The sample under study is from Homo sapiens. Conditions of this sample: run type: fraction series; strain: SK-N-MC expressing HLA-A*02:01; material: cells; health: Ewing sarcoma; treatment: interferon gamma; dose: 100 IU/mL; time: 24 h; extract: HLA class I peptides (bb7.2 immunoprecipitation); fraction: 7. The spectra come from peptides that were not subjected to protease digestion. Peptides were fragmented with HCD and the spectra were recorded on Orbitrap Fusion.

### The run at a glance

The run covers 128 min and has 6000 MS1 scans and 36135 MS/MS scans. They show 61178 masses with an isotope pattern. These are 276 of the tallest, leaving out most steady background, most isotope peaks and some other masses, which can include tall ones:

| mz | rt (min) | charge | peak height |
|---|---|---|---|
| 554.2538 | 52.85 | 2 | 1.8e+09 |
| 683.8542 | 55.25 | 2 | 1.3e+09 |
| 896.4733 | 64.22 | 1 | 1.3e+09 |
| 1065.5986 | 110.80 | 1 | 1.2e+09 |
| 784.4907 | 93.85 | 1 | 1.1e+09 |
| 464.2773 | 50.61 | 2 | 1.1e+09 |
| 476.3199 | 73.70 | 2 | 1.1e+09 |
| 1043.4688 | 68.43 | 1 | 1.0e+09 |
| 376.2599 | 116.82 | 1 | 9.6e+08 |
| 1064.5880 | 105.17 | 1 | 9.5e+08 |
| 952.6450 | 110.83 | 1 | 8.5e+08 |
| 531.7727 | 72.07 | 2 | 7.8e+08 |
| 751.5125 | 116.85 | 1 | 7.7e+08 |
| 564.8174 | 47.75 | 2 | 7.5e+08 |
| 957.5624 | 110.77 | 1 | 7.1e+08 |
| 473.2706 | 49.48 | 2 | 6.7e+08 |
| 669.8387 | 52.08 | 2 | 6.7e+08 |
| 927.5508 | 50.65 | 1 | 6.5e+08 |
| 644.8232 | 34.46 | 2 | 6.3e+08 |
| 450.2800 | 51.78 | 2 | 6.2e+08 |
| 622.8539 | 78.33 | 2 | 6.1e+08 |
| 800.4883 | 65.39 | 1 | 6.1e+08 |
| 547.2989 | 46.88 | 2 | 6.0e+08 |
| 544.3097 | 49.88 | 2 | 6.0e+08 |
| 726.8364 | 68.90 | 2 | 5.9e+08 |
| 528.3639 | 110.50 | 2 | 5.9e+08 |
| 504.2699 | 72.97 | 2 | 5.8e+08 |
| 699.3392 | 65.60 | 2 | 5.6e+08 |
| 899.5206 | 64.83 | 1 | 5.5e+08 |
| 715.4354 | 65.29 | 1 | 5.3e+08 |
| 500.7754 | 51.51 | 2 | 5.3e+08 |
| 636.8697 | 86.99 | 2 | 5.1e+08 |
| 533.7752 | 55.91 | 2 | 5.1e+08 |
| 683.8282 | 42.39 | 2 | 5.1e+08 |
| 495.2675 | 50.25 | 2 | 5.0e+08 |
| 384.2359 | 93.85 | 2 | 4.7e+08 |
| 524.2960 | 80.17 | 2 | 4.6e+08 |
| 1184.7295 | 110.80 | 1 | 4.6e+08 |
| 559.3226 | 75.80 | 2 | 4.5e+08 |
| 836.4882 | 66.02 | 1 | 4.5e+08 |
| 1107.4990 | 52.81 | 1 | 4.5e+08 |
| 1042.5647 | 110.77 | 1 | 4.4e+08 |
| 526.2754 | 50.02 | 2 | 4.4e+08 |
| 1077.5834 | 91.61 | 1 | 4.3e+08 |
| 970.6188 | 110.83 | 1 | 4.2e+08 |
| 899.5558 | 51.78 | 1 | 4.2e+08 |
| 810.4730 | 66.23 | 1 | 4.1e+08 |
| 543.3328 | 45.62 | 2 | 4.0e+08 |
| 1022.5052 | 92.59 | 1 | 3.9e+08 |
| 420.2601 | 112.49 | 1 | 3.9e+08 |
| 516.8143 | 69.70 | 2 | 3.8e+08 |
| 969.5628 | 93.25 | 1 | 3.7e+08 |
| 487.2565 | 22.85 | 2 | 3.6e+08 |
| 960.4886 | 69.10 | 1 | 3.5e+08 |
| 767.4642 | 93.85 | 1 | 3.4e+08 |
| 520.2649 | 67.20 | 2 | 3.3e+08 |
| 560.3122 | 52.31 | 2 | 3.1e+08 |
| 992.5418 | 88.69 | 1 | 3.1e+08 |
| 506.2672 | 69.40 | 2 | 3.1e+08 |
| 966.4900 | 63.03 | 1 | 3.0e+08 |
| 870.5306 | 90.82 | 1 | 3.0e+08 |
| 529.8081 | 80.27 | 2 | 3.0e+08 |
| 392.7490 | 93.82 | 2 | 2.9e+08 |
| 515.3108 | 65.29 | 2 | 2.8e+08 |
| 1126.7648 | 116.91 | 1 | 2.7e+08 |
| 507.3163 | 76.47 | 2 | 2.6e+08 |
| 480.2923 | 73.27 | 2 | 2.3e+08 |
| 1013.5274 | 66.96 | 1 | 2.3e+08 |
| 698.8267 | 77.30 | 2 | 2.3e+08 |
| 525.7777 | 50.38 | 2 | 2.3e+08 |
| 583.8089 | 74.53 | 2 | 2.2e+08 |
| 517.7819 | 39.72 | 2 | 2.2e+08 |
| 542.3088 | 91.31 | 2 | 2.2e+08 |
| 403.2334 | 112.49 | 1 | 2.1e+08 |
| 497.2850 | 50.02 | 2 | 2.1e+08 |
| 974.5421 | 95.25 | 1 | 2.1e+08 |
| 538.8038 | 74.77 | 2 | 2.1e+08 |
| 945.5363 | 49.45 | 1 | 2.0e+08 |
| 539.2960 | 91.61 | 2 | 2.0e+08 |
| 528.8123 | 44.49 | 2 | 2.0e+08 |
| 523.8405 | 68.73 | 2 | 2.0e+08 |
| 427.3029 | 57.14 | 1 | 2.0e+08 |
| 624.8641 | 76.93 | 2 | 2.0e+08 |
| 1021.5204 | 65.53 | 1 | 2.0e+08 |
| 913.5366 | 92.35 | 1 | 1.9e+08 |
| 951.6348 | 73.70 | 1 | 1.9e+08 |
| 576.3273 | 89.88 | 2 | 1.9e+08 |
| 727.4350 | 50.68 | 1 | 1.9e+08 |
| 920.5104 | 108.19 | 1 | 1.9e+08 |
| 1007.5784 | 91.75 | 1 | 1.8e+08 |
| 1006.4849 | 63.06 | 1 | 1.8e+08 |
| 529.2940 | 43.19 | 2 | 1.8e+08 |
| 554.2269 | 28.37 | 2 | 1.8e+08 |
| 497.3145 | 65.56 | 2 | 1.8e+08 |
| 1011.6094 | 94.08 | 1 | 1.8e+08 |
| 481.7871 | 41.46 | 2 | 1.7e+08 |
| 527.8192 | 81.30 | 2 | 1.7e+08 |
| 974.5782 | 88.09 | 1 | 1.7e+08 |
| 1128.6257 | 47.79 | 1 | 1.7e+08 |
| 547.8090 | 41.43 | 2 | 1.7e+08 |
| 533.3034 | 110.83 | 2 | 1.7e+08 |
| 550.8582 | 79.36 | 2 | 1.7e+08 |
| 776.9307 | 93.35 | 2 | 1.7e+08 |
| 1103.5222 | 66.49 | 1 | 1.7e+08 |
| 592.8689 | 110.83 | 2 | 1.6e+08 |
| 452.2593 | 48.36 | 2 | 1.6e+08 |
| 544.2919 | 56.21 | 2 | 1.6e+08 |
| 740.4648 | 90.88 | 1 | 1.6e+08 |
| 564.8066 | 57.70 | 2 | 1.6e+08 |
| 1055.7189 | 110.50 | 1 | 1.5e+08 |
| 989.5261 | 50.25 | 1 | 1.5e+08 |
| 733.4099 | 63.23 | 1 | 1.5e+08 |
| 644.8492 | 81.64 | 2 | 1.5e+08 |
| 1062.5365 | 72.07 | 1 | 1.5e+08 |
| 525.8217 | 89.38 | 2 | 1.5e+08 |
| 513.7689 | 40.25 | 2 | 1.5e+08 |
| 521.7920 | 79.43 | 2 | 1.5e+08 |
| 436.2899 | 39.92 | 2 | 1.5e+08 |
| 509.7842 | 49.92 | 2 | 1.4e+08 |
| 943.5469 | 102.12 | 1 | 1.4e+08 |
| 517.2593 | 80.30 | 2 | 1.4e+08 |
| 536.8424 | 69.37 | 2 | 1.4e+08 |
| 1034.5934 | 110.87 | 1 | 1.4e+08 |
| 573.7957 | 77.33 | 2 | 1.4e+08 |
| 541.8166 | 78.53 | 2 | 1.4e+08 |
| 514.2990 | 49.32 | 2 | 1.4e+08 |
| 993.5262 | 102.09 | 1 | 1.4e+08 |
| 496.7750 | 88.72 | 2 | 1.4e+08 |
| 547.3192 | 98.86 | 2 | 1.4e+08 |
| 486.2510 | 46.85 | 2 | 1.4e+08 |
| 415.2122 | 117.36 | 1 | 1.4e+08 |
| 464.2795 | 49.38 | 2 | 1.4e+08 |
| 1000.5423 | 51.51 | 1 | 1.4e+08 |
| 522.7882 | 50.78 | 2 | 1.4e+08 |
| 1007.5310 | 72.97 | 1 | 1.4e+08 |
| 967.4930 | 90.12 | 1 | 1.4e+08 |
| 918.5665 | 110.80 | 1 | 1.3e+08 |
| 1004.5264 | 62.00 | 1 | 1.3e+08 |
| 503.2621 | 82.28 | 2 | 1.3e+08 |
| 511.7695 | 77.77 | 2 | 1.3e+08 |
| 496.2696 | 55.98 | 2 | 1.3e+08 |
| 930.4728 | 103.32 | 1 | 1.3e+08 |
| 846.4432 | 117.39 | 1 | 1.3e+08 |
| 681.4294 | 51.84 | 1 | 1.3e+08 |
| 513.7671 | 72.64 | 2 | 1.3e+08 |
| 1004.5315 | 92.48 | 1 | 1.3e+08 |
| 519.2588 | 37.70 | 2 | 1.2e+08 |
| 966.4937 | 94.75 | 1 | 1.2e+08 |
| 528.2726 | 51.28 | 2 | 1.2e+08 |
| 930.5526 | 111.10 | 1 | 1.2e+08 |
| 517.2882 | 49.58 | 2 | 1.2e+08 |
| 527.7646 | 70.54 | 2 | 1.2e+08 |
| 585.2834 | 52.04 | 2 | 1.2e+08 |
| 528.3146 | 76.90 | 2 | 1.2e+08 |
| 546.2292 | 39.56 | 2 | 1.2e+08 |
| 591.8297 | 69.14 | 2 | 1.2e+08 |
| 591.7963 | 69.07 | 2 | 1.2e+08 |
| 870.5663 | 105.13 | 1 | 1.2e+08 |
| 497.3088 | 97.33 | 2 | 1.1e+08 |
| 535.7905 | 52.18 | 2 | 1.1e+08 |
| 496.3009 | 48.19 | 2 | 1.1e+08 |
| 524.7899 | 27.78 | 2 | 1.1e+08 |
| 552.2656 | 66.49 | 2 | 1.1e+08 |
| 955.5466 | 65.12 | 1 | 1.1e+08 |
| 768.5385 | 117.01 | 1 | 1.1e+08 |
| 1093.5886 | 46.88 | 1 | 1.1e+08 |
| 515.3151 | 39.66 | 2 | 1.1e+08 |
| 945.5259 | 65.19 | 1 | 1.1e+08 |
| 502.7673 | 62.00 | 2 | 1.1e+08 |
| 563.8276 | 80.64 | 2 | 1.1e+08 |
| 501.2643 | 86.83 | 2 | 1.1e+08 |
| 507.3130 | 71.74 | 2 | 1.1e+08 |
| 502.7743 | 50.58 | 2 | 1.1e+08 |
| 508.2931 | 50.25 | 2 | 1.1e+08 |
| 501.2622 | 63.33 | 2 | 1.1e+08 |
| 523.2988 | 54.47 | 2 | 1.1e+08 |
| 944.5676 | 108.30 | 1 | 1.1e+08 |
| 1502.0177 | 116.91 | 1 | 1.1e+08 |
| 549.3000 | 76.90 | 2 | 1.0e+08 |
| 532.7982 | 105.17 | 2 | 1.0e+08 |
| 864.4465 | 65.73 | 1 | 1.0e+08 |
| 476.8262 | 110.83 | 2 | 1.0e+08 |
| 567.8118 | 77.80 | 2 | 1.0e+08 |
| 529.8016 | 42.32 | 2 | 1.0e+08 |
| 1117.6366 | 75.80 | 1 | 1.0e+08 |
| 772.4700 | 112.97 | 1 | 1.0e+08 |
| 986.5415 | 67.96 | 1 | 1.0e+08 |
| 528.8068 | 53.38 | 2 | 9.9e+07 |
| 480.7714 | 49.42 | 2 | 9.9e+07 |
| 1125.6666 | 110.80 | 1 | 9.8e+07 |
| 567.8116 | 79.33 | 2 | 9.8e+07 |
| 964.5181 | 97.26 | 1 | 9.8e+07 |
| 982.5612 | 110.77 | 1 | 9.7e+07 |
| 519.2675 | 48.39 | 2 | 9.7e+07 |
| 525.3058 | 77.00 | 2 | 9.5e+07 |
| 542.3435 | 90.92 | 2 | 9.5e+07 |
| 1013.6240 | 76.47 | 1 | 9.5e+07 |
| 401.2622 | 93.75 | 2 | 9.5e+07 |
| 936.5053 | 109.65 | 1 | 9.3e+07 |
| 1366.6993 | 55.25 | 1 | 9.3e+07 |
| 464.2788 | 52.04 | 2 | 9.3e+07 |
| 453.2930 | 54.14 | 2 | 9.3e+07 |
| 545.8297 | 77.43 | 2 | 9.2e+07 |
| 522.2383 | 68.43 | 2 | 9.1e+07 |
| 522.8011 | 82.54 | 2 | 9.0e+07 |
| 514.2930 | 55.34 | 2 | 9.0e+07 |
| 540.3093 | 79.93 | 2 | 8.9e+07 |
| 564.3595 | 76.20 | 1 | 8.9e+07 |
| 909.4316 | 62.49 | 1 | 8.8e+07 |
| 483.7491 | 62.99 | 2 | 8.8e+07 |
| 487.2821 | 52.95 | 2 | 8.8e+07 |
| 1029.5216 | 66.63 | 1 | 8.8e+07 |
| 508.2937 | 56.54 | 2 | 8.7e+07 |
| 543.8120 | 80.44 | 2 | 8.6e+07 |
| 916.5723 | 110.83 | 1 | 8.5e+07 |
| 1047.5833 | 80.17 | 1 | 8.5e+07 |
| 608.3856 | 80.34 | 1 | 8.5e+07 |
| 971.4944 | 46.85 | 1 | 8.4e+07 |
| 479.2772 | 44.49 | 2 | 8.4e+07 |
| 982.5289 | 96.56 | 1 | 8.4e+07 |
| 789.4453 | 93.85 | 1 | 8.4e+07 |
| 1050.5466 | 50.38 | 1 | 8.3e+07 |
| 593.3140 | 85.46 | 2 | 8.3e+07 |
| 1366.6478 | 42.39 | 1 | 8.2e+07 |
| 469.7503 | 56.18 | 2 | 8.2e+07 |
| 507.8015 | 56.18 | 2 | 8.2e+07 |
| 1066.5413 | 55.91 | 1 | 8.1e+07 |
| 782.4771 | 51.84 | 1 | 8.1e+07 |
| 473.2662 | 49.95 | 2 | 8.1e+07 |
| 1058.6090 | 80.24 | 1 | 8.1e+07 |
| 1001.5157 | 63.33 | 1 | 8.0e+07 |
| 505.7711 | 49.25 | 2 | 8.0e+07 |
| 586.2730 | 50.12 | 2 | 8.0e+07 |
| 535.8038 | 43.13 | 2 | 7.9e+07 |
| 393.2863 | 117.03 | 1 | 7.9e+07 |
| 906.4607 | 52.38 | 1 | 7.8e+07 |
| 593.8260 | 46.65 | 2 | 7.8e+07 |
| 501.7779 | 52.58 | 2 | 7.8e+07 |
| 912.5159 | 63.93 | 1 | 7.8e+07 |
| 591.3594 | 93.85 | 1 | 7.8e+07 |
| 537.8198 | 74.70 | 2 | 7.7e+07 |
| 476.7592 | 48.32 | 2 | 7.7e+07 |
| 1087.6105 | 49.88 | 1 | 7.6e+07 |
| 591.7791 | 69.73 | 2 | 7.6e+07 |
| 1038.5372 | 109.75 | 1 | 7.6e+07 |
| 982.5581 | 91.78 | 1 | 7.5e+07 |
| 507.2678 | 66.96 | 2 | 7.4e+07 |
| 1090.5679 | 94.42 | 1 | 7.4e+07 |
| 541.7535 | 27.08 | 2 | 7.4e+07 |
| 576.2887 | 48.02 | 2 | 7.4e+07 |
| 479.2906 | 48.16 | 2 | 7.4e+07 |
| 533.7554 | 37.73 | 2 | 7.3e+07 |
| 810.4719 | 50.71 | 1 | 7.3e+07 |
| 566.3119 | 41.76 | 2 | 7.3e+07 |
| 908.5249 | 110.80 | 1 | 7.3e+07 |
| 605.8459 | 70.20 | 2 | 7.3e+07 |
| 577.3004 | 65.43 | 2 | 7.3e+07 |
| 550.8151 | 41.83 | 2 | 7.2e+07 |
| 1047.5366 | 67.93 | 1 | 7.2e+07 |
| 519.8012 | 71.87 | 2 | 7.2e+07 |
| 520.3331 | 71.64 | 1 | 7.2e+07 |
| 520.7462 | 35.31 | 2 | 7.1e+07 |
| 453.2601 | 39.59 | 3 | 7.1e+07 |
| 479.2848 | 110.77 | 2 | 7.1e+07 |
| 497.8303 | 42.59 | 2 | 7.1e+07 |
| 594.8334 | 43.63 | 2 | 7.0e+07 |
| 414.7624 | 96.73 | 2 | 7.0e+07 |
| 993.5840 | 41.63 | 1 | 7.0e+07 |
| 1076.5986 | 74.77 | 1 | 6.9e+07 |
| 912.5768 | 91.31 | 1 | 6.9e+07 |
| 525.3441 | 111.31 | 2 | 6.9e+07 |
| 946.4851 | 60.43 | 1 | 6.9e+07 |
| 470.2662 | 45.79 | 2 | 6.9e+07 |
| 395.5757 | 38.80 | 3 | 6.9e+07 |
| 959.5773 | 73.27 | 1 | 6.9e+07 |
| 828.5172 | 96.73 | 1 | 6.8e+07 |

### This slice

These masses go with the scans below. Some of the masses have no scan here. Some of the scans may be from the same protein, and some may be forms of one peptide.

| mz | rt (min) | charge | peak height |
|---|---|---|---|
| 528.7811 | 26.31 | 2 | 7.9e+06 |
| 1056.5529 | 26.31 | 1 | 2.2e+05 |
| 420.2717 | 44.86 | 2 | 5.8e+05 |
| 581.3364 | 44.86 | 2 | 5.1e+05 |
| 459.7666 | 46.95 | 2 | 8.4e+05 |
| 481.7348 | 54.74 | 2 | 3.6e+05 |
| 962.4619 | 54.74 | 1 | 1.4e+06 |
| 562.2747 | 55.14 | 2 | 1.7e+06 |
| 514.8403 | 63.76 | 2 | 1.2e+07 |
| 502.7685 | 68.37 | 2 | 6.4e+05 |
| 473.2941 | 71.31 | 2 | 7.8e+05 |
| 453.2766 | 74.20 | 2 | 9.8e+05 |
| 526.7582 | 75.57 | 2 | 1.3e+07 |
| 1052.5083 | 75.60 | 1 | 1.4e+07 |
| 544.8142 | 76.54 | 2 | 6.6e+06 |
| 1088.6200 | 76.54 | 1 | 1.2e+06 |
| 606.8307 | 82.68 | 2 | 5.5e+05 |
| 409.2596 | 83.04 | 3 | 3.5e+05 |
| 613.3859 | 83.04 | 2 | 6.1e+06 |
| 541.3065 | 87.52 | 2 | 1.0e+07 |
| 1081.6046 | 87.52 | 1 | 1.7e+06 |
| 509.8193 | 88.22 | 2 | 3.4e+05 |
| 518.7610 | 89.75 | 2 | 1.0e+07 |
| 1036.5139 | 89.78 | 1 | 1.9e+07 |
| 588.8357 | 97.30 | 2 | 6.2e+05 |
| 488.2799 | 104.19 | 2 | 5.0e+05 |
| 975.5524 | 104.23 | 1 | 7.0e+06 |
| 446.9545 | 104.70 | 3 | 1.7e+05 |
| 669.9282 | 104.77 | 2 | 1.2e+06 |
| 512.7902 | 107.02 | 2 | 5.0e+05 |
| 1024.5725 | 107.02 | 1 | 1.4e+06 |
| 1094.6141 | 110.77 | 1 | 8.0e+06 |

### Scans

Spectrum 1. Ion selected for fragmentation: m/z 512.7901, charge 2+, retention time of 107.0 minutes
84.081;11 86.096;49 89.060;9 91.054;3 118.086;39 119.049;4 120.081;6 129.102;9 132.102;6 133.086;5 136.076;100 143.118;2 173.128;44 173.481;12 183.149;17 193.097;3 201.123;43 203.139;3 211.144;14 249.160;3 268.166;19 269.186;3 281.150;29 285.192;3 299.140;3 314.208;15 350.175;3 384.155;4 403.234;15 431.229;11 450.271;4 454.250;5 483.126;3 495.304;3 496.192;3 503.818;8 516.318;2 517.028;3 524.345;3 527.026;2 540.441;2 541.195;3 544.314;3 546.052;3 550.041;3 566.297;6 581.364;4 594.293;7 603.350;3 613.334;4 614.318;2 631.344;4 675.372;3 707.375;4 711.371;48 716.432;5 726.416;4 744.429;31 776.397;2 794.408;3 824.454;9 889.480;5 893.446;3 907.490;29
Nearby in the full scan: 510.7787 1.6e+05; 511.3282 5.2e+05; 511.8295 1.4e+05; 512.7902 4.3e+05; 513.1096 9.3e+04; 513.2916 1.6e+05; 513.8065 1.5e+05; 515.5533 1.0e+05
Interpreted peaks:
ion	m/z
immonium L/I	86.10
y1	118.09
immonium Y	136.08
a2	173.13
int LP-CO	183.15
b2	201.12
int LP	211.14
int PLG	268.17
y2	281.15
b3	314.21
int GYY	384.16
int PLGY	431.23
b5	524.35
b6	581.36
int PLGYY	594.29
y5	614.32
y6	711.37
a7	716.43
b7-H2O	726.42
b7	744.43
y7	824.45
b8-H2O	889.48
b8	907.49
Sequence: SLLPLGYYV (prob. 0.99)

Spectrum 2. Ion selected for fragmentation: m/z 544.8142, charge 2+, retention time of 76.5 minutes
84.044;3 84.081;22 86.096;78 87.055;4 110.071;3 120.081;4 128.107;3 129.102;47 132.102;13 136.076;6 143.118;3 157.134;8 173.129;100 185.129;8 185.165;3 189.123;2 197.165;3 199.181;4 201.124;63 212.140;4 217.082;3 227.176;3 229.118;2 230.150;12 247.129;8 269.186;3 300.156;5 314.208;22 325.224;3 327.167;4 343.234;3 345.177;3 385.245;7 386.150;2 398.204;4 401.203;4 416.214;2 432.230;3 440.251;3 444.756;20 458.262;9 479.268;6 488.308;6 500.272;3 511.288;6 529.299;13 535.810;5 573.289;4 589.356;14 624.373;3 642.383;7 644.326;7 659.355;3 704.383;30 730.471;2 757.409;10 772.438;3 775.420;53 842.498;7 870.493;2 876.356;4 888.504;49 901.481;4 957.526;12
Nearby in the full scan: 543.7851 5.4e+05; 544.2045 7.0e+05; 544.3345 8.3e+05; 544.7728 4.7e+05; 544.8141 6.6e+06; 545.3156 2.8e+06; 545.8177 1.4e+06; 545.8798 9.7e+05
Interpreted peaks:
ion	m/z
immonium K-NH3	84.08
immonium L/I	86.10
y1	132.10
int LA-CO	157.13
a2	173.13
int LA	185.13
int LL-CO	199.18
b2	201.12
int TK-H2O	212.14
int DT	217.08
int LL	227.18
y2-H2O	229.12
int TK	230.15
y2	247.13
int LAD	300.16
b3	314.21
int TKL-H2O	325.22
int DTK-H2O	327.17
int TKL	343.23
int DTK	345.18
b4	385.25
int LADT	401.20
int ADTK	416.21
y8^2	444.76
int DTKL	458.26
b9^2	479.27
y4	488.31
b5	500.27
p-H2O^2	535.81
y5	589.36
y6	704.38
y7-H2O	757.41
y7	775.42
b8	842.50
y8-H2O	870.49
y8	888.50
b9	957.53
Sequence: SLLADTKLDL (prob. 0.99)

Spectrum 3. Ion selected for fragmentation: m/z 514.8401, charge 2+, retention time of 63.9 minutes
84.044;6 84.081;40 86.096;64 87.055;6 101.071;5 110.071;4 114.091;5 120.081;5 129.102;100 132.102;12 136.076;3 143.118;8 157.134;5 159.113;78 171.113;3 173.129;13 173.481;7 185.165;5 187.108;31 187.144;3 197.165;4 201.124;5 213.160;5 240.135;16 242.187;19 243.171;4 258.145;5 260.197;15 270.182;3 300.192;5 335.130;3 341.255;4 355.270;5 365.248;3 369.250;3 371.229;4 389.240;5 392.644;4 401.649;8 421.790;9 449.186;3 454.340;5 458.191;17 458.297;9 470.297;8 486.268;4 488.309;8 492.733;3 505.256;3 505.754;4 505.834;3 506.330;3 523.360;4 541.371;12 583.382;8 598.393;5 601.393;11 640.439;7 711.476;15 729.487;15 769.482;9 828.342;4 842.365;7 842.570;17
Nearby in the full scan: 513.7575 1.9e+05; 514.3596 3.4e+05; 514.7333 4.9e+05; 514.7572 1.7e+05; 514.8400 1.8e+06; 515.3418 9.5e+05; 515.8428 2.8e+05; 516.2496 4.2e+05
Interpreted peaks:
ion	m/z
immonium E-H2O	84.04
immonium K-NH3	84.08
immonium L/I	86.10
y1-H2O	114.09
y1	132.10
a2	159.11
int VL-CO	185.17
b2	187.11
int VL	213.16
int EK-H2O	240.14
y2-H2O	242.19
y2-NH3	243.17
int EK	258.15
y2	260.20
b3	300.19
int VLK	341.26
int LKI	355.27
y6^2	365.25
y3-H2O	371.23
y3	389.24
y7^2	421.79
int VLKI	454.34
y4-H2O	470.30
y4	488.31
p-H2O^2	505.83
p-NH3^2	506.33
b5-H2O	523.36
b5	541.37
y5-H2O	583.38
y5	601.39
b6	640.44
y6-H2O	711.48
y6	729.49
b7	769.48
y7	842.57
Sequence: SVLKIVEKL (prob. 0.99)

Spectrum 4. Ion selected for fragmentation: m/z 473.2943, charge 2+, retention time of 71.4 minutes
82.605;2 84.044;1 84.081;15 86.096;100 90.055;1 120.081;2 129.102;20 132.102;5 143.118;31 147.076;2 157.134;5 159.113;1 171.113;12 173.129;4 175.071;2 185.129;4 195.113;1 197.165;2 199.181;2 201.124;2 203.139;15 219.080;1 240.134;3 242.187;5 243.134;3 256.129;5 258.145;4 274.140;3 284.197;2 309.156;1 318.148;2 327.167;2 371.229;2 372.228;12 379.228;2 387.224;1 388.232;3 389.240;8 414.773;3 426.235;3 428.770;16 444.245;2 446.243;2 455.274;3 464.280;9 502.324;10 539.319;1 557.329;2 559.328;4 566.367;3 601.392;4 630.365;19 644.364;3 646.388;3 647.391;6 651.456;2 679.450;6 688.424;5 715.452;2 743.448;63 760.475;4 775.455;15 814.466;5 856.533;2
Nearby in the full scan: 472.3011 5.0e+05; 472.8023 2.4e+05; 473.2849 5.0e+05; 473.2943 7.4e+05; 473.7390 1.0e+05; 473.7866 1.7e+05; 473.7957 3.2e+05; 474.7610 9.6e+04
Interpreted peaks:
ion	m/z
immonium K-NH3	84.08
immonium L/I	86.10
y1	90.06
int AV-CO	143.12
int AV	171.11
y2-H2O	185.13
y2	203.14
int M(ox)A	219.08
int AVL	284.20
int M(ox)AV	318.15
b7^2	372.23
b8^2	428.77
b4	446.24
b5	559.33
b6-CH4SO	566.37
b6	630.37
b7-CH4SO	679.45
a7	715.45
b7	743.45
b8	856.53
Sequence: KM(ox)AVLALLA (prob. 0.98)

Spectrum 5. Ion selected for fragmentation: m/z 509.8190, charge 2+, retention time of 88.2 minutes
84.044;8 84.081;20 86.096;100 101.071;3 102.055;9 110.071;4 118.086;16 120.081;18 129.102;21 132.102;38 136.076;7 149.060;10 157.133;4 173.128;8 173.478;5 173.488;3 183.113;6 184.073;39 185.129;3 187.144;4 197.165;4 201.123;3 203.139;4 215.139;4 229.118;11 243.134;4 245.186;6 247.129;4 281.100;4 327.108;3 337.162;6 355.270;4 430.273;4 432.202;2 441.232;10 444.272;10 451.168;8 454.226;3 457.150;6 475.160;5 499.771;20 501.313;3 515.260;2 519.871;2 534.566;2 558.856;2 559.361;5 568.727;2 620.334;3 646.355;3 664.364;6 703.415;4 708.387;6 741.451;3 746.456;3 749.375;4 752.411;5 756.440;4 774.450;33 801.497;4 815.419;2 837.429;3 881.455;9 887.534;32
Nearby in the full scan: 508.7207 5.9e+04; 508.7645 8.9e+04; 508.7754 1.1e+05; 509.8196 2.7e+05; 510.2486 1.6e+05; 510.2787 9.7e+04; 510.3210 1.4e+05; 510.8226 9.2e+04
Interpreted peaks:
ion	m/z
immonium K-NH3	84.08
immonium L/I	86.10
immonium F	120.08
y1	132.10
int AL-CO	157.13
int AL	185.13
y2	245.19
b3	355.27
b9^2	444.27
b5	559.36
y7-H2O	646.36
y7	664.36
b7	703.42
a8	746.46
b8-H2O	756.44
b8	774.45
b9	887.53
Sequence: KLLGFGSALL (prob. 0.50) / KIIGFGSALL (prob. 0.50)

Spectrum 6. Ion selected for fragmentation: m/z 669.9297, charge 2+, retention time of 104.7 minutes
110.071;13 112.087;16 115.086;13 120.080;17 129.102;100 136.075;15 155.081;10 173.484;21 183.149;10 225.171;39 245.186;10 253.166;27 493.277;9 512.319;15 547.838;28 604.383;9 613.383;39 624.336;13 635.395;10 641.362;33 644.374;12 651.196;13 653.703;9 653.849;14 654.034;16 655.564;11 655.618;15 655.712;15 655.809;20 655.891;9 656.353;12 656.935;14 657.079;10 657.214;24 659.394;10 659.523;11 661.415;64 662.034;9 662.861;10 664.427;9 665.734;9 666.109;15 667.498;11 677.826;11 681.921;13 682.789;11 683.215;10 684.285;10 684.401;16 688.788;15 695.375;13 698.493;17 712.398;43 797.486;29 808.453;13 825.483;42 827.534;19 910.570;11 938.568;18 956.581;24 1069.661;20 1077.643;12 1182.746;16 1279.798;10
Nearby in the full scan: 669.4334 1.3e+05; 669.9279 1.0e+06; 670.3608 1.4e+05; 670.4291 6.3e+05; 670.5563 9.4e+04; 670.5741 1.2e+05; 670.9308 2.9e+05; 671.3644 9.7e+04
Interpreted peaks:
ion	m/z
immonium R-NH3	112.09
y2	245.19
b2-NH3	253.17
b4	512.32
b9^2	547.84
b10^2	604.38
b5-NH3	624.34
b5	641.36
p-NH3^2	661.42
a6	684.40
b6-NH3	695.38
y6	698.49
b6	712.40
a7	797.49
b7-NH3	808.45
b7	825.48
y7	827.53
a8	910.57
b8	938.57
y8	956.58
y9	1069.66
b9-NH3	1077.64
y10	1182.75
Sequence: RLLEEALLRLL (prob. 0.99)

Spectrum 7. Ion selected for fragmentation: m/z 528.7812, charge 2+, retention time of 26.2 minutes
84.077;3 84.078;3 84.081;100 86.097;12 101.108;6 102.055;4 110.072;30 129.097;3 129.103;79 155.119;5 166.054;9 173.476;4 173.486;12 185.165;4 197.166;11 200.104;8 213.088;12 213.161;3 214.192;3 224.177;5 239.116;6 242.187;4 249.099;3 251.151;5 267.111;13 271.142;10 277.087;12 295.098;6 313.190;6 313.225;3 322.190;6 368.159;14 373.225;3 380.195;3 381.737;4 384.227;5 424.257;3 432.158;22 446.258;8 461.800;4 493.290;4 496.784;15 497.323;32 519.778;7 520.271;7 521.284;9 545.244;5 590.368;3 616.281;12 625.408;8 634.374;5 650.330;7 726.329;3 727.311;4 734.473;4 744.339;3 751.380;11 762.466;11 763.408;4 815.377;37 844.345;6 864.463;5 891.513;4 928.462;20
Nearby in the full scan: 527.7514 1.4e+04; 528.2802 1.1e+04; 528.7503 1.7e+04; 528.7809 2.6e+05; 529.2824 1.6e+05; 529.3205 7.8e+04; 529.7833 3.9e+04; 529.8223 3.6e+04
Interpreted peaks:
ion	m/z
immonium K-NH3	84.08
immonium L/I	86.10
a1	101.11
immonium E	102.06
immonium H	110.07
y1	166.05
a2	214.19
b2-H2O	224.18
b2	242.19
int AQA	271.14
y2-H2O	277.09
y2	295.10
int LAQ	313.19
b3	313.23
int ALH	322.19
y3-CH4SO	368.16
b7-NH3^2	373.23
int LHE	380.20
b7^2	381.74
int LAQA	384.23
b4-NH3	424.26
y3	432.16
b8^2	446.26
p-CH4SO^2	496.78
p-H2O^2	519.78
p-NH3^2	520.27
y4	545.24
y5	616.28
b6	625.41
y6-H2O	726.33
y6-NH3	727.31
a7	734.47
y6	744.34
y7-CH4SO	751.38
b7	762.47
y7	815.38
y8-CH4SO	864.46
b8	891.51
y8	928.46
Sequence: KLAQALHEM(ox) (prob. 0.99)

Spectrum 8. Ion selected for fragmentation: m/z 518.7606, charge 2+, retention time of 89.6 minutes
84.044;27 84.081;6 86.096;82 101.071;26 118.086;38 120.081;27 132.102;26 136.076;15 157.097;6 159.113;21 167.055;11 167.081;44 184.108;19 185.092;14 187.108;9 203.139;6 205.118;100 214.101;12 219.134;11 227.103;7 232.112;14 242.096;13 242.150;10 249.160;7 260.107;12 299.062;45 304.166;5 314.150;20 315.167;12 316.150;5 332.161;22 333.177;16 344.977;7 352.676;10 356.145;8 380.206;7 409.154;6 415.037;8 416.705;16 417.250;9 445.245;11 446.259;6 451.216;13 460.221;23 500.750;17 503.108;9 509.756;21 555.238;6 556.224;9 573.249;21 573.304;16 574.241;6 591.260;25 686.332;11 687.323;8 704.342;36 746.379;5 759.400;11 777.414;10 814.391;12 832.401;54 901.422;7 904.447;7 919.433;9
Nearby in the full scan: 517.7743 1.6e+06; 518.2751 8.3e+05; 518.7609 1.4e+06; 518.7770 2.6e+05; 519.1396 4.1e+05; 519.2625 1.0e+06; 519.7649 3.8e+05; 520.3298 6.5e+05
Interpreted peaks:
ion	m/z
immonium Q-NH3	84.04
immonium L/I	86.10
a1	101.07
y1	118.09
immonium F	120.08
int PS-CO	157.10
int PS-H2O	167.08
int PS	185.09
y2-H2O	187.11
y2	205.12
a2	232.11
b2-H2O	242.10
int LQ	242.15
b2	260.11
int PSF-H2O	314.15
y3-H2O	315.17
y3-NH3	316.15
int PSF	332.16
y3	333.18
int PSFL	445.25
y4	446.26
p-H2O^2	509.76
b5-H2O	573.25
int PSFLQ	573.30
b5	591.26
b6-H2O	686.33
b6-NH3	687.32
b6	704.34
y7-H2O	759.40
y7	777.41
b7-H2O	814.39
b7	832.40
b8-H2O	901.42
b8	919.43
Sequence: QMPSFLQSV (prob. 0.99)

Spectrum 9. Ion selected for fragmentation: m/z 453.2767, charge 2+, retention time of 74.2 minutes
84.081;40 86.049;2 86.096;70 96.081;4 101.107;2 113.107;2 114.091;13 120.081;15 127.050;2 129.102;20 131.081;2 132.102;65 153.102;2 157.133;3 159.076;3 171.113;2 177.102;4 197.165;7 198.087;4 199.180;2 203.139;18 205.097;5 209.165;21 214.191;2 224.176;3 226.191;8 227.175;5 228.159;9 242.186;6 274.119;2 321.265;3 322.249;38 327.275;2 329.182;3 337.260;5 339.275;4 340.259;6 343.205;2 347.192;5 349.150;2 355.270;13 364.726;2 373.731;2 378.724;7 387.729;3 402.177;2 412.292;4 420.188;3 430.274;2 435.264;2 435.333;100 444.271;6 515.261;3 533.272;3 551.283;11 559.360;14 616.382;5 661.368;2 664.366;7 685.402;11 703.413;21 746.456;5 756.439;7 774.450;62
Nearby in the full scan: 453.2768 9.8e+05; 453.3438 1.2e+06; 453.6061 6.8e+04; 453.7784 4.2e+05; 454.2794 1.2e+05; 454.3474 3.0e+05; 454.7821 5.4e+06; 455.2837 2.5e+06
Interpreted peaks:
ion	m/z
immonium K-NH3	84.08
immonium L/I	86.10
a1	101.11
y1-H2O	114.09
immonium F	120.08
int SA-CO	131.08
y1	132.10
int SA	159.08
int LG	171.11
int GF-CO	177.10
int LL-CO	199.18
y2	203.14
int GF	205.10
a2	214.19
b2-H2O	224.18
int LL	227.18
b2	242.19
a3	327.28
y4-H2O	329.18
b3-H2O	337.26
b7-H2O^2	343.21
y4	347.19
int GFGS	349.15
b3	355.27
b8-H2O^2	378.72
b8^2	387.73
b4	412.29
p-H2O^2	444.27
y6-H2O	533.27
y6	551.28
b5	559.36
b6	616.38
y7	664.37
b7-H2O	685.40
b7	703.41
a8	746.46
b8-H2O	756.44
b8	774.45
Sequence: KLLGFGSAL (prob. 0.50) / KIIGFGSAL (prob. 0.50)

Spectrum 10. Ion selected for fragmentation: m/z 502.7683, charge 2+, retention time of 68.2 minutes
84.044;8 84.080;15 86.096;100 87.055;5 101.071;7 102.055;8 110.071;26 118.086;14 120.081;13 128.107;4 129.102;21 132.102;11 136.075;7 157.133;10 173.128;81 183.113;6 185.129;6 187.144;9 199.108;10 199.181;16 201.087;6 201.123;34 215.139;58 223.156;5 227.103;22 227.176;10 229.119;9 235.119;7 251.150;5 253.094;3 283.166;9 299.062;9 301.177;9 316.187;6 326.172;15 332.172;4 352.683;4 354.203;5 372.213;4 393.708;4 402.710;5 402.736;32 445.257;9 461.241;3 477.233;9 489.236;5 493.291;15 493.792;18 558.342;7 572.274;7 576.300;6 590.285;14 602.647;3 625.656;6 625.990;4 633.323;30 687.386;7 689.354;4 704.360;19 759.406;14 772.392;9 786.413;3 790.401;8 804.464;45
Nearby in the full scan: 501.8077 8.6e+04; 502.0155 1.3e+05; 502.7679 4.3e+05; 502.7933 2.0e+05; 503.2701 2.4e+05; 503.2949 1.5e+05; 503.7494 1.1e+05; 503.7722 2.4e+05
Interpreted peaks:
ion	m/z
immonium E-H2O	84.04
immonium E	102.06
y1	118.09
immonium Y	136.08
a2	173.13
b2-H2O	183.11
b2	201.12
y2	215.14
y3	316.19
int VPE	326.17
y4-H2O	461.24
int PEVY	489.24
int PEVYT	590.29
b6	689.35
b7-H2O	772.39
y7-H2O	786.41
b7	790.40
Sequence: TVPEVYTPV (prob. 0.98)

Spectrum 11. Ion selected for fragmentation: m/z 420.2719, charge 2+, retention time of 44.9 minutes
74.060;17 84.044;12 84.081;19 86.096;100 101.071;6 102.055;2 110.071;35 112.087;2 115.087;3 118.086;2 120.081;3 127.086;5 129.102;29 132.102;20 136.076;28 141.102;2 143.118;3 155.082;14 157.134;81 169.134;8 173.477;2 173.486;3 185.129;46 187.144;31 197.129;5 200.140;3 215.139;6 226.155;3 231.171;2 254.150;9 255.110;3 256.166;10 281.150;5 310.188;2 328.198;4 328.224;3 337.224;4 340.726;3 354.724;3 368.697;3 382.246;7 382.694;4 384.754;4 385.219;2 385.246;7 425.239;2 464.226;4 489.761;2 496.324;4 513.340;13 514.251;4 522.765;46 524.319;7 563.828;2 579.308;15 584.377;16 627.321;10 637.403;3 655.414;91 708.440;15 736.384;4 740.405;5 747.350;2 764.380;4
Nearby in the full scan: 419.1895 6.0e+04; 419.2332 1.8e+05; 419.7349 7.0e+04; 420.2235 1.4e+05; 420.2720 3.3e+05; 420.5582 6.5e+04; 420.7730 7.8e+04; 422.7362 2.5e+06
Interpreted peaks:
ion	m/z
immonium K-NH3	84.08
immonium L/I	86.10
int GP-CO	127.09
y1	132.10
int GP	155.08
a2	157.13
int PV-CO	169.13
b2	185.13
int PV	197.13
int AK	200.14
y2	231.17
int GPV	254.15
b3	256.17
int AAKG	328.20
y3	328.22
b8^2	354.72
int KGPV	382.25
y8^2	384.75
y4	385.25
y5	513.34
y6	584.38
y7	655.41
b8	708.44
Sequence: ALAAKGPVL (prob. 0.99)

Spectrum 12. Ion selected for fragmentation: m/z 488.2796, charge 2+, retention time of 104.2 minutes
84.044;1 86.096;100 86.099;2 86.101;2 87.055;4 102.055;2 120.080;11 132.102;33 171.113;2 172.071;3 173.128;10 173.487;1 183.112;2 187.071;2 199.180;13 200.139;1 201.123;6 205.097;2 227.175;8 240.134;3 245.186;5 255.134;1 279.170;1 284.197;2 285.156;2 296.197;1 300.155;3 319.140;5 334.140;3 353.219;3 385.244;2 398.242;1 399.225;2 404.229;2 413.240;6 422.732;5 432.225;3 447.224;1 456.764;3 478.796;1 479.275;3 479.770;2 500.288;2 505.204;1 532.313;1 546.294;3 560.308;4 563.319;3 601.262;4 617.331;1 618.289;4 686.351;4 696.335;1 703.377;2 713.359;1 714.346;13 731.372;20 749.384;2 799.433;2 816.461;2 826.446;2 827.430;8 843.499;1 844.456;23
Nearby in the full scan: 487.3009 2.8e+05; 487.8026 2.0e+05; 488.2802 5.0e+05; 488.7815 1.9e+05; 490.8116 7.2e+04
Interpreted peaks:
ion	m/z
immonium E-H2O	84.04
immonium L/I	86.10
immonium N	87.06
immonium E	102.06
immonium F	120.08
y1	132.10
int LG	171.11
int GN	172.07
int GE	187.07
a2	199.18
int FG	205.10
b2	227.18
y2	245.19
b3	284.20
int GNL	285.16
int LGE	300.16
int FGN	319.14
int GEF	334.14
a4	385.24
y4-H2O	398.24
y4-NH3	399.23
b4	413.24
int FGNL	432.23
int LGEF	447.22
p-H2O^2	479.28
p-NH3^2	479.77
a5	532.31
y5-NH3	546.29
b5	560.31
y5	563.32
b6	617.33
a7	703.38
b7-H2O	713.36
b7-NH3	714.35
b7	731.37
y7	749.38
a8	816.46
b8-H2O	826.45
b8-NH3	827.43
b8	844.46
Sequence: ILGEFGNLI (prob. 0.98)

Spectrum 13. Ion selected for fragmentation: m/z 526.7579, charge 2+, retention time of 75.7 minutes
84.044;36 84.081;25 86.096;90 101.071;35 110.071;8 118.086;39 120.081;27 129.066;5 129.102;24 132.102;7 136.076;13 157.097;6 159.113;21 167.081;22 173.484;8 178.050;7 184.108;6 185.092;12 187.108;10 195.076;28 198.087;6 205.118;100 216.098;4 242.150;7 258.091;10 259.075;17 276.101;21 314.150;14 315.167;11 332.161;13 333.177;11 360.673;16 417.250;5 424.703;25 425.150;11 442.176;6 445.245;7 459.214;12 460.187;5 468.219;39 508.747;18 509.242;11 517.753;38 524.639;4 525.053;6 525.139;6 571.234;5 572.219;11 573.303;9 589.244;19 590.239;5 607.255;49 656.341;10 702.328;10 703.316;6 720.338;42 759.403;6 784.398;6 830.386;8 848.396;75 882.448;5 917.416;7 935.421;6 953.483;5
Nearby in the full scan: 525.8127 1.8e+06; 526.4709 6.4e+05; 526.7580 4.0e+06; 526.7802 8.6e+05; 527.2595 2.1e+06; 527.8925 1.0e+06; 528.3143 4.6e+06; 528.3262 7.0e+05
Against scan 8, this peptide measures about 15.99 Da heavier. Shared peaks include scan 8's y1, y2 and y3. Shifted by that mass: scan 8's b2 to 276.10, b5 to 607.26, b6 to 720.34, b7 to 848.40, b8 to 935.42.
Interpreted peaks:
ion	m/z
immonium Q-NH3	84.04
immonium L/I	86.10
a1	101.07
y1	118.09
immonium F	120.08
int PS-CO	157.10
int PS-H2O	167.08
int PS	185.09
y2-H2O	187.11
int QS-H2O	198.09
y2	205.12
int QS	216.10
int LQ	242.15
b2-H2O	258.09
b2-NH3	259.08
b2	276.10
int PSF-H2O	314.15
y3-H2O	315.17
int PSF	332.16
y3	333.18
b4-H2O	442.18
int PSFL	445.25
b4	460.19
p-H2O^2	517.75
int PSFLQ	573.30
b5-H2O	589.24
b5	607.26
b6-CH4SO	656.34
b6-H2O	702.33
b6-NH3	703.32
b6	720.34
y7-H2O	759.40
b7-CH4SO	784.40
b7-H2O	830.39
b7	848.40
b8-H2O	917.42
b8	935.42
Sequence: QM(ox)PSFLQSV (prob. 0.99)

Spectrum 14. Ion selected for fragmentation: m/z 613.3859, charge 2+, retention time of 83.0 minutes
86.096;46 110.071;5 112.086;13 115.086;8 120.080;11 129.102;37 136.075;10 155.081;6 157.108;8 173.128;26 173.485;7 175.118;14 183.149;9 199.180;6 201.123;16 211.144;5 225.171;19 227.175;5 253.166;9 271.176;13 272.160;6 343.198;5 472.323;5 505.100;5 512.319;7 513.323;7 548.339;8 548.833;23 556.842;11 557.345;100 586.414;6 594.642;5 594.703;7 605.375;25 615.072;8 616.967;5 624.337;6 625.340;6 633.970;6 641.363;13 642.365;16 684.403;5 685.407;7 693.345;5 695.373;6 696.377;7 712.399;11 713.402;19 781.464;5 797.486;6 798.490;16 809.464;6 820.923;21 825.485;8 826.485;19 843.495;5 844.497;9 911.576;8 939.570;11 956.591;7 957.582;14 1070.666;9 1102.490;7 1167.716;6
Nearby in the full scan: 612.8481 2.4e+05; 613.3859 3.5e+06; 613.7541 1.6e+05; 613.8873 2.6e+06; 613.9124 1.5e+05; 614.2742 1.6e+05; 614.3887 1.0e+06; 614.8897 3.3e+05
Against scan 6, this peptide measures about 113.09 Da lighter. Recurring here: scan 6's b4, b5, b6 and b7. Moved by the same mass: that scan's y8 to 843.50 (y7 here).
Interpreted peaks:
ion	m/z
immonium L/I	86.10
immonium R-NH3	112.09
b2-NH3	253.17
y2-NH3	271.18
b4	512.32
b5-NH3	624.34
b5	641.36
a6	684.40
b6-NH3	695.37
b6	712.40
a7	797.49
b7	825.49
y7	843.50
Sequence: RLLEEALLRL (prob. 0.99)

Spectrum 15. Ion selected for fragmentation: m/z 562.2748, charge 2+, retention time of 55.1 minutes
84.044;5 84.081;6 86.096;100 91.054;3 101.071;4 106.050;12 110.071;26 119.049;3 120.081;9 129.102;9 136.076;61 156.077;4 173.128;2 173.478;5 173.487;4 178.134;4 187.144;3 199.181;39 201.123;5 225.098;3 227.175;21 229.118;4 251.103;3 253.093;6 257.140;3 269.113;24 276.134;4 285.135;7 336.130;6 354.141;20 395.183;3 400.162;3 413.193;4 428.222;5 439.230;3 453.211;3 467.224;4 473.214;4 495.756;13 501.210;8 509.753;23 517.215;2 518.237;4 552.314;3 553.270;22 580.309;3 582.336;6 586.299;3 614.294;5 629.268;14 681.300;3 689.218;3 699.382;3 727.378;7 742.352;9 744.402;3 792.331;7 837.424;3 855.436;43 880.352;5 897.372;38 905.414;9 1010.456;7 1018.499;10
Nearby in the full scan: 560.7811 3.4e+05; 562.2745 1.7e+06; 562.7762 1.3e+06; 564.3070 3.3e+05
Interpreted peaks:
ion	m/z
immonium Q-NH3	84.04
immonium L/I	86.10
immonium Q	101.07
y1	106.05
immonium H	110.07
immonium F	120.08
immonium Y	136.08
a2	199.18
int DH-CO	225.10
b2	227.18
y2-H2O	251.10
int DH	253.09
int HF-CO	257.14
y2	269.11
int FQ	276.13
int HF	285.14
int TDH-H2O	336.13
int TDH	354.14
int DHF	400.16
int HFQ	413.19
b7^2	428.22
int LTDH	467.22
int TDHF	501.21
b8^2	509.75
a5	552.31
p-H2O^2	553.27
b5	580.31
y5	681.30
a6	699.38
b6	727.38
b7-H2O	837.42
b7	855.44
y7-NH3	880.35
y7	897.37
y8	1010.46
b8	1018.50
Sequence: ILTDHFQYS (prob. 0.99)

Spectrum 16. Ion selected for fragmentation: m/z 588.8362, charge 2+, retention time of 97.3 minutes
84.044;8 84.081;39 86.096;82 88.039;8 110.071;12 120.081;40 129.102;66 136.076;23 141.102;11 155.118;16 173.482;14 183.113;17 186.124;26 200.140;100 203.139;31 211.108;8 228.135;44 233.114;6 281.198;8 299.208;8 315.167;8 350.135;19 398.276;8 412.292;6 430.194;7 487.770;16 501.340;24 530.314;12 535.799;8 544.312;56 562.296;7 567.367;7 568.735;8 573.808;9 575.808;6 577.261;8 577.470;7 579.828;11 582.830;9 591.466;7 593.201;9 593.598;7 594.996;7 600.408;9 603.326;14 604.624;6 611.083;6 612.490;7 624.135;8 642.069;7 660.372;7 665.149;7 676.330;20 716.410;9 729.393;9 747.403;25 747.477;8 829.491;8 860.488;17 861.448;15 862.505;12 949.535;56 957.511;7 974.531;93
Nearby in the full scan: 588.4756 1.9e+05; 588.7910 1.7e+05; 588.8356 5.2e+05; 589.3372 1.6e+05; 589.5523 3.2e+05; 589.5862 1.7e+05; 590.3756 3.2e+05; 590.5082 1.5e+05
Interpreted peaks:
ion	m/z
immonium K-NH3	84.08
immonium L/I	86.10
immonium D	88.04
immonium F	120.08
int GK	186.12
a2	200.14
y2	203.14
b2-NH3	211.11
b2	228.14
int GKI	299.21
b3	315.17
int SDF	350.14
int VGKI	398.28
int GKIL	412.29
b4	430.19
b9^2	487.77
y5	501.34
b10-NH3^2	535.80
b10^2	544.31
b5	577.26
p-H2O^2	579.83
y6	600.41
b6	676.33
y7	747.48
b8	861.45
y8	862.51
y9	949.54
b9-NH3	957.51
b9	974.53
Sequence: NLSDFVGKILA (prob. 0.99)

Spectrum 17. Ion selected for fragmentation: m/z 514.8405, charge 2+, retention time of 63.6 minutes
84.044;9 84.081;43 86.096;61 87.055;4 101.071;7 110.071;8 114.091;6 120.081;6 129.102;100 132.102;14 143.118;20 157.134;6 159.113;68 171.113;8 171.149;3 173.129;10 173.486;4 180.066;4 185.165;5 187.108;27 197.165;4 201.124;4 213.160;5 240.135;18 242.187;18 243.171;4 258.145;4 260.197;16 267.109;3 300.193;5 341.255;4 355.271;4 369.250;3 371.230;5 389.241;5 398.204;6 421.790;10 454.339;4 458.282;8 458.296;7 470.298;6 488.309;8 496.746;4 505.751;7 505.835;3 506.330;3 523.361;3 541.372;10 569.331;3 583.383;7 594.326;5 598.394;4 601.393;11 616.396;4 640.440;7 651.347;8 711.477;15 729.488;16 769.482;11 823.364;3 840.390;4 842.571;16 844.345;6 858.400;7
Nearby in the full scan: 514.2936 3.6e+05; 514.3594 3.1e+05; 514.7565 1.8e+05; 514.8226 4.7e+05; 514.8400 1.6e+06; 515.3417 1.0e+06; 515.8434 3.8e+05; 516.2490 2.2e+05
The same precursor as scan 3 and at about the same time. The peaks in common include scan 3's y1, y2, y3, y4, y5, y6, y7 and y7^2.
Interpreted peaks:
ion	m/z
immonium E-H2O	84.04
immonium K-NH3	84.08
immonium L/I	86.10
y1-H2O	114.09
y1	132.10
a2	159.11
int VL-CO	185.17
b2	187.11
int VL	213.16
int EK-H2O	240.14
y2-H2O	242.19
y2-NH3	243.17
int EK	258.15
y2	260.20
b3	300.19
int VLK	341.26
int LKI	355.27
y3-H2O	371.23
y3	389.24
y7^2	421.79
int VLKI	454.34
y4-H2O	470.30
y4	488.31
p-H2O^2	505.84
p-NH3^2	506.33
b5-H2O	523.36
b5	541.37
y5-H2O	583.38
y5	601.39
b6	640.44
y6-H2O	711.48
y6	729.49
b7	769.48
y7	842.57
Sequence: SVLKIVEKL (prob. 0.99)

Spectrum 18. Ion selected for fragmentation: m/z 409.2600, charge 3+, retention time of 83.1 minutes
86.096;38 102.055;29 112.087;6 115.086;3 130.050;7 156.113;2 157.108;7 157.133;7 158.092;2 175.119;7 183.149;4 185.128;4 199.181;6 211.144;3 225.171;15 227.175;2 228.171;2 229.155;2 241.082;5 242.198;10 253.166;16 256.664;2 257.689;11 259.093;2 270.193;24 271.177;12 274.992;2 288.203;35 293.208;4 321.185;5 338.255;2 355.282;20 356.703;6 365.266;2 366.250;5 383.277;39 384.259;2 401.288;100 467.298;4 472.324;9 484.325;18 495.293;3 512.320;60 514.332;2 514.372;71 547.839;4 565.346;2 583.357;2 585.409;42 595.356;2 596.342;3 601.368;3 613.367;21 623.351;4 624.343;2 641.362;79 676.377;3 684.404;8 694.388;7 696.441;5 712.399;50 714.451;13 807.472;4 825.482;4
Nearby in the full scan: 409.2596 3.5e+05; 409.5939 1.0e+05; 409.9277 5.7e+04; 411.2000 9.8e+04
Same neutral mass as scan 14, in a different charge state and at about the same time. Recurring here: that scan's b4, b5, b6 and b7.
Interpreted peaks:
ion	m/z
immonium L/I	86.10
immonium E	102.06
immonium R-NH3	112.09
int AL-CO	157.13
int AL	185.13
int LL-CO	199.18
int LL	227.18
int EE-H2O	241.08
a2	242.20
b2-NH3	253.17
b4^2	256.66
y4^2	257.69
int EE	259.09
b2	270.19
y2-NH3	271.18
y2	288.20
y5^2	293.21
b5^2	321.19
a3	355.28
b6^2	356.70
b3-H2O	365.27
b3-NH3	366.25
b3	383.28
y3-NH3	384.26
y3	401.29
a4	484.33
b4-NH3	495.29
b4	512.32
y4	514.37
b9^2	547.84
y5	585.41
a5	613.37
b5-H2O	623.35
b5	641.36
a6	684.40
b6-H2O	694.39
y6-H2O	696.44
b6	712.40
y6	714.45
b7-H2O	807.47
b7	825.48
Sequence: RLLEEALLRL (prob. 0.99)

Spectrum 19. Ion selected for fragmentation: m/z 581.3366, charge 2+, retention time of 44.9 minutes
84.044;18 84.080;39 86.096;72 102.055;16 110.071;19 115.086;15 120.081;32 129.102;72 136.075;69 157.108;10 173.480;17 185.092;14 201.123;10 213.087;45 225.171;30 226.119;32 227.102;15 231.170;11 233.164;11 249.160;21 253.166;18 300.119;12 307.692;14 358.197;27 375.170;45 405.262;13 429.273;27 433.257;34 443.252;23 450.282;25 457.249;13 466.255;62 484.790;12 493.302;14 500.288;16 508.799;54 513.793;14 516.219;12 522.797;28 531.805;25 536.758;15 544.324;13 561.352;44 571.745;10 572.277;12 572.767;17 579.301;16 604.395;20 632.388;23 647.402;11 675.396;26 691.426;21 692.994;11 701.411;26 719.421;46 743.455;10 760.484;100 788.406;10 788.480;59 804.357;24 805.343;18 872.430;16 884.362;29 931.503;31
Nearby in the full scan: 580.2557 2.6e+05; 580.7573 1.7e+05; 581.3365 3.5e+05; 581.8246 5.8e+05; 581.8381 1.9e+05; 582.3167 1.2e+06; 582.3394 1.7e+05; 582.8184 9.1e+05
Interpreted peaks:
ion	m/z
immonium K-NH3	84.08
immonium L/I	86.10
immonium Y	136.08
y2	231.17
b2-NH3	253.17
int SPD	300.12
b5-H2O^2	307.69
a3	405.26
b3	433.26
y4	443.25
b8-H2O^2	457.25
b8^2	466.26
b9-H2O^2	513.79
b9^2	522.80
b4-NH3	544.32
b4	561.35
a5	604.40
b5	632.39
a6	691.43
b6-H2O	701.41
b6	719.42
b8	931.50
Sequence: RLYKASPDLV (prob. 0.99)

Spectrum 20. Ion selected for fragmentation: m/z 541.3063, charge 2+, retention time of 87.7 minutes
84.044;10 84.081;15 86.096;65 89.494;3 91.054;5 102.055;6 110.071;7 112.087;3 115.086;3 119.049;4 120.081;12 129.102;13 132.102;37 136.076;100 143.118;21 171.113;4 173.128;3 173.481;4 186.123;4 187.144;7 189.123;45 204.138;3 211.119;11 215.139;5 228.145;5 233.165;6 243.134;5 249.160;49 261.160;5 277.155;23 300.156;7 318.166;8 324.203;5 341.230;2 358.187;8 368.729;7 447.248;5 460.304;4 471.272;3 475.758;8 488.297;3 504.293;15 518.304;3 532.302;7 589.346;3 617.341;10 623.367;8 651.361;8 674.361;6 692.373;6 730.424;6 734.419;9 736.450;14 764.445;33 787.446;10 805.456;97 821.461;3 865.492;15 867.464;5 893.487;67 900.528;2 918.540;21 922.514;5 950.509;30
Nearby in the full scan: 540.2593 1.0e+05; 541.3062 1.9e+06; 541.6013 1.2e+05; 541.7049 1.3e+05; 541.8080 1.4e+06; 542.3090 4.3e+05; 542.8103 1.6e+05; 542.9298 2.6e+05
Interpreted peaks:
ion	m/z
immonium E-H2O	84.04
immonium L/I	86.10
immonium E	102.06
immonium R-NH3	112.09
immonium F	120.08
y1	132.10
immonium Y	136.08
y2-H2O	171.11
y2	189.12
int LE-CO	215.14
int AR	228.15
int FL-CO	233.17
int LE	243.13
a2	249.16
int FL	261.16
b2	277.16
y3-H2O	300.16
y3	318.17
int LAR	341.23
b7^2	447.25
b8^2	475.76
int LARF	488.30
b4	504.29
p-H2O^2	532.30
a5	623.37
b5	651.36
y6	734.42
a6	736.45
b6	764.45
y7-H2O	787.45
y7	805.46
a7	865.49
b7	893.49
y8-H2O	900.53
y8	918.54
a8	922.51
b8	950.51
Sequence: YLARFLEGL (prob. 0.99)

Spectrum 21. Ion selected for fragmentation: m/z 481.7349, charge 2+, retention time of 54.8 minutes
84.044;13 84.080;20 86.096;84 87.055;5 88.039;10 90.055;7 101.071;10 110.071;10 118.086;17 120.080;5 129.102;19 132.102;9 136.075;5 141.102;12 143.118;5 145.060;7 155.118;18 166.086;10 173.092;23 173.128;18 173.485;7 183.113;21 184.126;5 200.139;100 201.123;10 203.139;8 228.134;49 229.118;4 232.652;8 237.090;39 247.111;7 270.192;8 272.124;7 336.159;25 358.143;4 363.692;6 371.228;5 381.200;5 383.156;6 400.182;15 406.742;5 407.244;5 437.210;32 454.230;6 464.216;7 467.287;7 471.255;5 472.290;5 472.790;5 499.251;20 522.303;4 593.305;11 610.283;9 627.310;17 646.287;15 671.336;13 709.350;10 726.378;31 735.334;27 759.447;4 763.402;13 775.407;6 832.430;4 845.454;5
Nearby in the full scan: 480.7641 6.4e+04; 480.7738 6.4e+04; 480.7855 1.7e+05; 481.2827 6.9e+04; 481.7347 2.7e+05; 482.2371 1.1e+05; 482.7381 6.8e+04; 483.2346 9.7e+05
Interpreted peaks:
ion	m/z
immonium Q-NH3	84.04
immonium L/I	86.10
a1	87.06
immonium D	88.04
y1	90.06
immonium Q	101.07
y2-CH4SO	173.09
a2	200.14
b2	228.13
y2	237.09
int VM(ox)	247.11
int GDV	272.12
y3	336.16
b4-NH3	383.16
b4	400.18
y4	464.22
a5	471.26
b5	499.25
b6-NH3	610.28
b6	627.31
y7-CH4SO	671.34
b7-NH3	709.35
b7	726.38
y7	735.33
Sequence: NIGDVQVM(ox)A (prob. 0.99)

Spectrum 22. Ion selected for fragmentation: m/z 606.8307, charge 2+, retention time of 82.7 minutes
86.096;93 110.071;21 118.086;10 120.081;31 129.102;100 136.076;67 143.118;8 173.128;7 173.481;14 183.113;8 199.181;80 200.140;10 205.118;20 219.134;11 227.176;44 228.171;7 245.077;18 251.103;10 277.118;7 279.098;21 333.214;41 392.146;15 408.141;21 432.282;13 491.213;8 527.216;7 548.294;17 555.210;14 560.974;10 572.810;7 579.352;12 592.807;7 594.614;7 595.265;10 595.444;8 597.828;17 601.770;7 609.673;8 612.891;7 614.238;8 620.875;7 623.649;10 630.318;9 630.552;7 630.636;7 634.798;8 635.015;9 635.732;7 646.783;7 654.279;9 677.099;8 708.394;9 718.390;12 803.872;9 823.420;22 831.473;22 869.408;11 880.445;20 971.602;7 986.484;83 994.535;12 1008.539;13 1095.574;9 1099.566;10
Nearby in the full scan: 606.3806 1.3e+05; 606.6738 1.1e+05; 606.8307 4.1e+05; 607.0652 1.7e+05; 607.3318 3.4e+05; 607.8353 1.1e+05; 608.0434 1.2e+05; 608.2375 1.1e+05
Interpreted peaks:
ion	m/z
immonium L/I	86.10
y1	118.09
immonium F	120.08
immonium Y	136.08
a2	199.18
y2	205.12
b2	227.18
int VK	228.17
int DE	245.08
int YD-CO	251.10
int EF	277.12
int YD	279.10
y3	333.21
int DEF	392.15
int YDE	408.14
y4	432.28
int DEFV	491.21
b9^2	548.29
int YDEF	555.21
y5	579.35
p-H2O^2	597.83
y6	708.39
y7	823.42
b7	880.45
y8	986.48
b8	1008.54
b9	1095.57
y9	1099.57
Sequence: LLYDEFVKSV (prob. 0.99)

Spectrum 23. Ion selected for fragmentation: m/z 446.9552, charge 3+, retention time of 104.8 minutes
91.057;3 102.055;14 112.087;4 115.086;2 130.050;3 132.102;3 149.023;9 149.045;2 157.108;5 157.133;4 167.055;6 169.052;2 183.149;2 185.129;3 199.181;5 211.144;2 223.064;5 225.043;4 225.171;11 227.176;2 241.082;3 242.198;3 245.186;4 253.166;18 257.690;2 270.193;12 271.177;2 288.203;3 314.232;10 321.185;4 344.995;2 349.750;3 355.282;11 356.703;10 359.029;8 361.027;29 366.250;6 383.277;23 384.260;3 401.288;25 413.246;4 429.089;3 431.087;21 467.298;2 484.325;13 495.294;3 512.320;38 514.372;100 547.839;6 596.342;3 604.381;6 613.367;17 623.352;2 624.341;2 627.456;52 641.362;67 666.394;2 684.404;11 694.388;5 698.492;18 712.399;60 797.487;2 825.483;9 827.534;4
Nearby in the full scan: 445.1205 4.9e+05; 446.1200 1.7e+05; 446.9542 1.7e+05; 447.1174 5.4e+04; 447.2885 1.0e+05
Same neutral mass as scan 6, in a different charge state and at about the same time. The peaks in common include that scan's b5, b6, b7, b9^2, b10^2, y2, y6 and y7.
Interpreted peaks:
ion	m/z
immonium E	102.06
immonium R-NH3	112.09
y1	132.10
int AL-CO	157.13
int AL	185.13
y2-H2O	227.18
a2	242.20
y2	245.19
b2-NH3	253.17
y4^2	257.69
b2	270.19
y5^2	314.23
b5^2	321.19
y6^2	349.75
a3	355.28
b6^2	356.70
b3-NH3	366.25
b3	383.28
y3-NH3	384.26
y3	401.29
b7^2	413.25
a4	484.33
b4-NH3	495.29
b4	512.32
y4	514.37
b9^2	547.84
b10^2	604.38
a5	613.37
b5-H2O	623.35
b5-NH3	624.34
y5	627.46
b5	641.36
a6	684.40
b6-H2O	694.39
y6	698.49
b6	712.40
a7	797.49
b7	825.48
y7	827.53
Sequence: RLLEEALLRLL (prob. 0.99)

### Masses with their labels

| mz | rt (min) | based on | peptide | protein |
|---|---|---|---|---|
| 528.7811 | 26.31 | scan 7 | KLAQALHEM(ox) | LMNB1 |
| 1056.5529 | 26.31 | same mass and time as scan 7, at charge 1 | KLAQALHEM(ox) | LMNB1 |
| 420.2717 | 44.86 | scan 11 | ALAAKGPVL | PRKDC |
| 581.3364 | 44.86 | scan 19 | RLYKASPDLV | AP2A1 |
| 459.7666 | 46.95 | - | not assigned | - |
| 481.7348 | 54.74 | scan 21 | NIGDVQVM(ox)A | PRKDC |
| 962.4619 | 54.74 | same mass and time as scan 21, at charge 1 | NIGDVQVM(ox)A | PRKDC |
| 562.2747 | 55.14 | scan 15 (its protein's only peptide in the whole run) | ILTDHFQYS | SLC35E1 (rests on one peptide) |
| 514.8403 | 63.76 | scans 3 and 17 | SVLKIVEKL | PRKDC |
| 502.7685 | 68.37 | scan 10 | TVPEVYTPV | PRKDC |
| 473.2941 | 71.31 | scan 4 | KM(ox)AVLALLA | PRKDC |
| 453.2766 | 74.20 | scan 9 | KLLGFGSAL (I or L uncertain) | AP2A1 (or a close relative) |
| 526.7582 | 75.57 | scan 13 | QM(ox)PSFLQSV | PRKDC |
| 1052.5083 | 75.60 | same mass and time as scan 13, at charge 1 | QM(ox)PSFLQSV | PRKDC |
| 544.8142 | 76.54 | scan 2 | SLLADTKLDL | PRKDC |
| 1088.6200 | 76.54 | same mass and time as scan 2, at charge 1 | SLLADTKLDL | PRKDC |
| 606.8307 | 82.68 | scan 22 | LLYDEFVKSV | PRKDC |
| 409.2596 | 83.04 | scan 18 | RLLEEALLRL | PRKDC |
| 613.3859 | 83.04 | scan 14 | RLLEEALLRL | PRKDC |
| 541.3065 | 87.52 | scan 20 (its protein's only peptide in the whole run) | YLARFLEGL | RTL10 (rests on one peptide) |
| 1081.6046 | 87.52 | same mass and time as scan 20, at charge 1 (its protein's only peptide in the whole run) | YLARFLEGL | RTL10 (rests on one peptide) |
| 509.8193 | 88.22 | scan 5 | KLLGFGSALL (I or L uncertain) | AP2A1 (or a close relative) |
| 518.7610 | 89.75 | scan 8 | QMPSFLQSV | PRKDC |
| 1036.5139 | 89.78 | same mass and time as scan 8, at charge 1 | QMPSFLQSV | PRKDC |
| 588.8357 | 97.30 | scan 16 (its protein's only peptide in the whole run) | NLSDFVGKILA | SLC29A4 (rests on one peptide) |
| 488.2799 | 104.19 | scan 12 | ILGEFGNLI | AP2A1 (or a close relative) |
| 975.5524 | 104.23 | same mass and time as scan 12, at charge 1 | ILGEFGNLI | AP2A1 (or a close relative) |
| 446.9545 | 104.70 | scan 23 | RLLEEALLRLL | PRKDC |
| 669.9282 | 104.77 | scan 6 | RLLEEALLRLL | PRKDC |
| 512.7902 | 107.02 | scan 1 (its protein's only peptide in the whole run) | SLLPLGYYV | TMEM129 (rests on one peptide) |
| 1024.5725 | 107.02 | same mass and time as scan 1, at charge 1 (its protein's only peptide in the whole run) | SLLPLGYYV | TMEM129 (rests on one peptide) |
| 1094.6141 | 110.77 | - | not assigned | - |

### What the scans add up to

- Scans 2, 3, 4, 6, 8, 10, 11, 13, 14, 17, 18, 21, 22 and 23: 10 peptides of DNA-dependent protein kinase catalytic subunit (PRKDC, P78527). These scans cover residues 409-417, 426-434, 467-475, 563-579, 1385-1393, 1642-1650, 1677-1686 and 2891-2901 of its 4128 residues.
- Scans 5, 9, 12 and 19: 4 peptides of AP-2 complex subunit alpha-1 (AP2A1, O95782). These scans cover residues 174-183, 503-511 and 907-916 of its 977 residues. 3 of the peptides could also come from a close relative.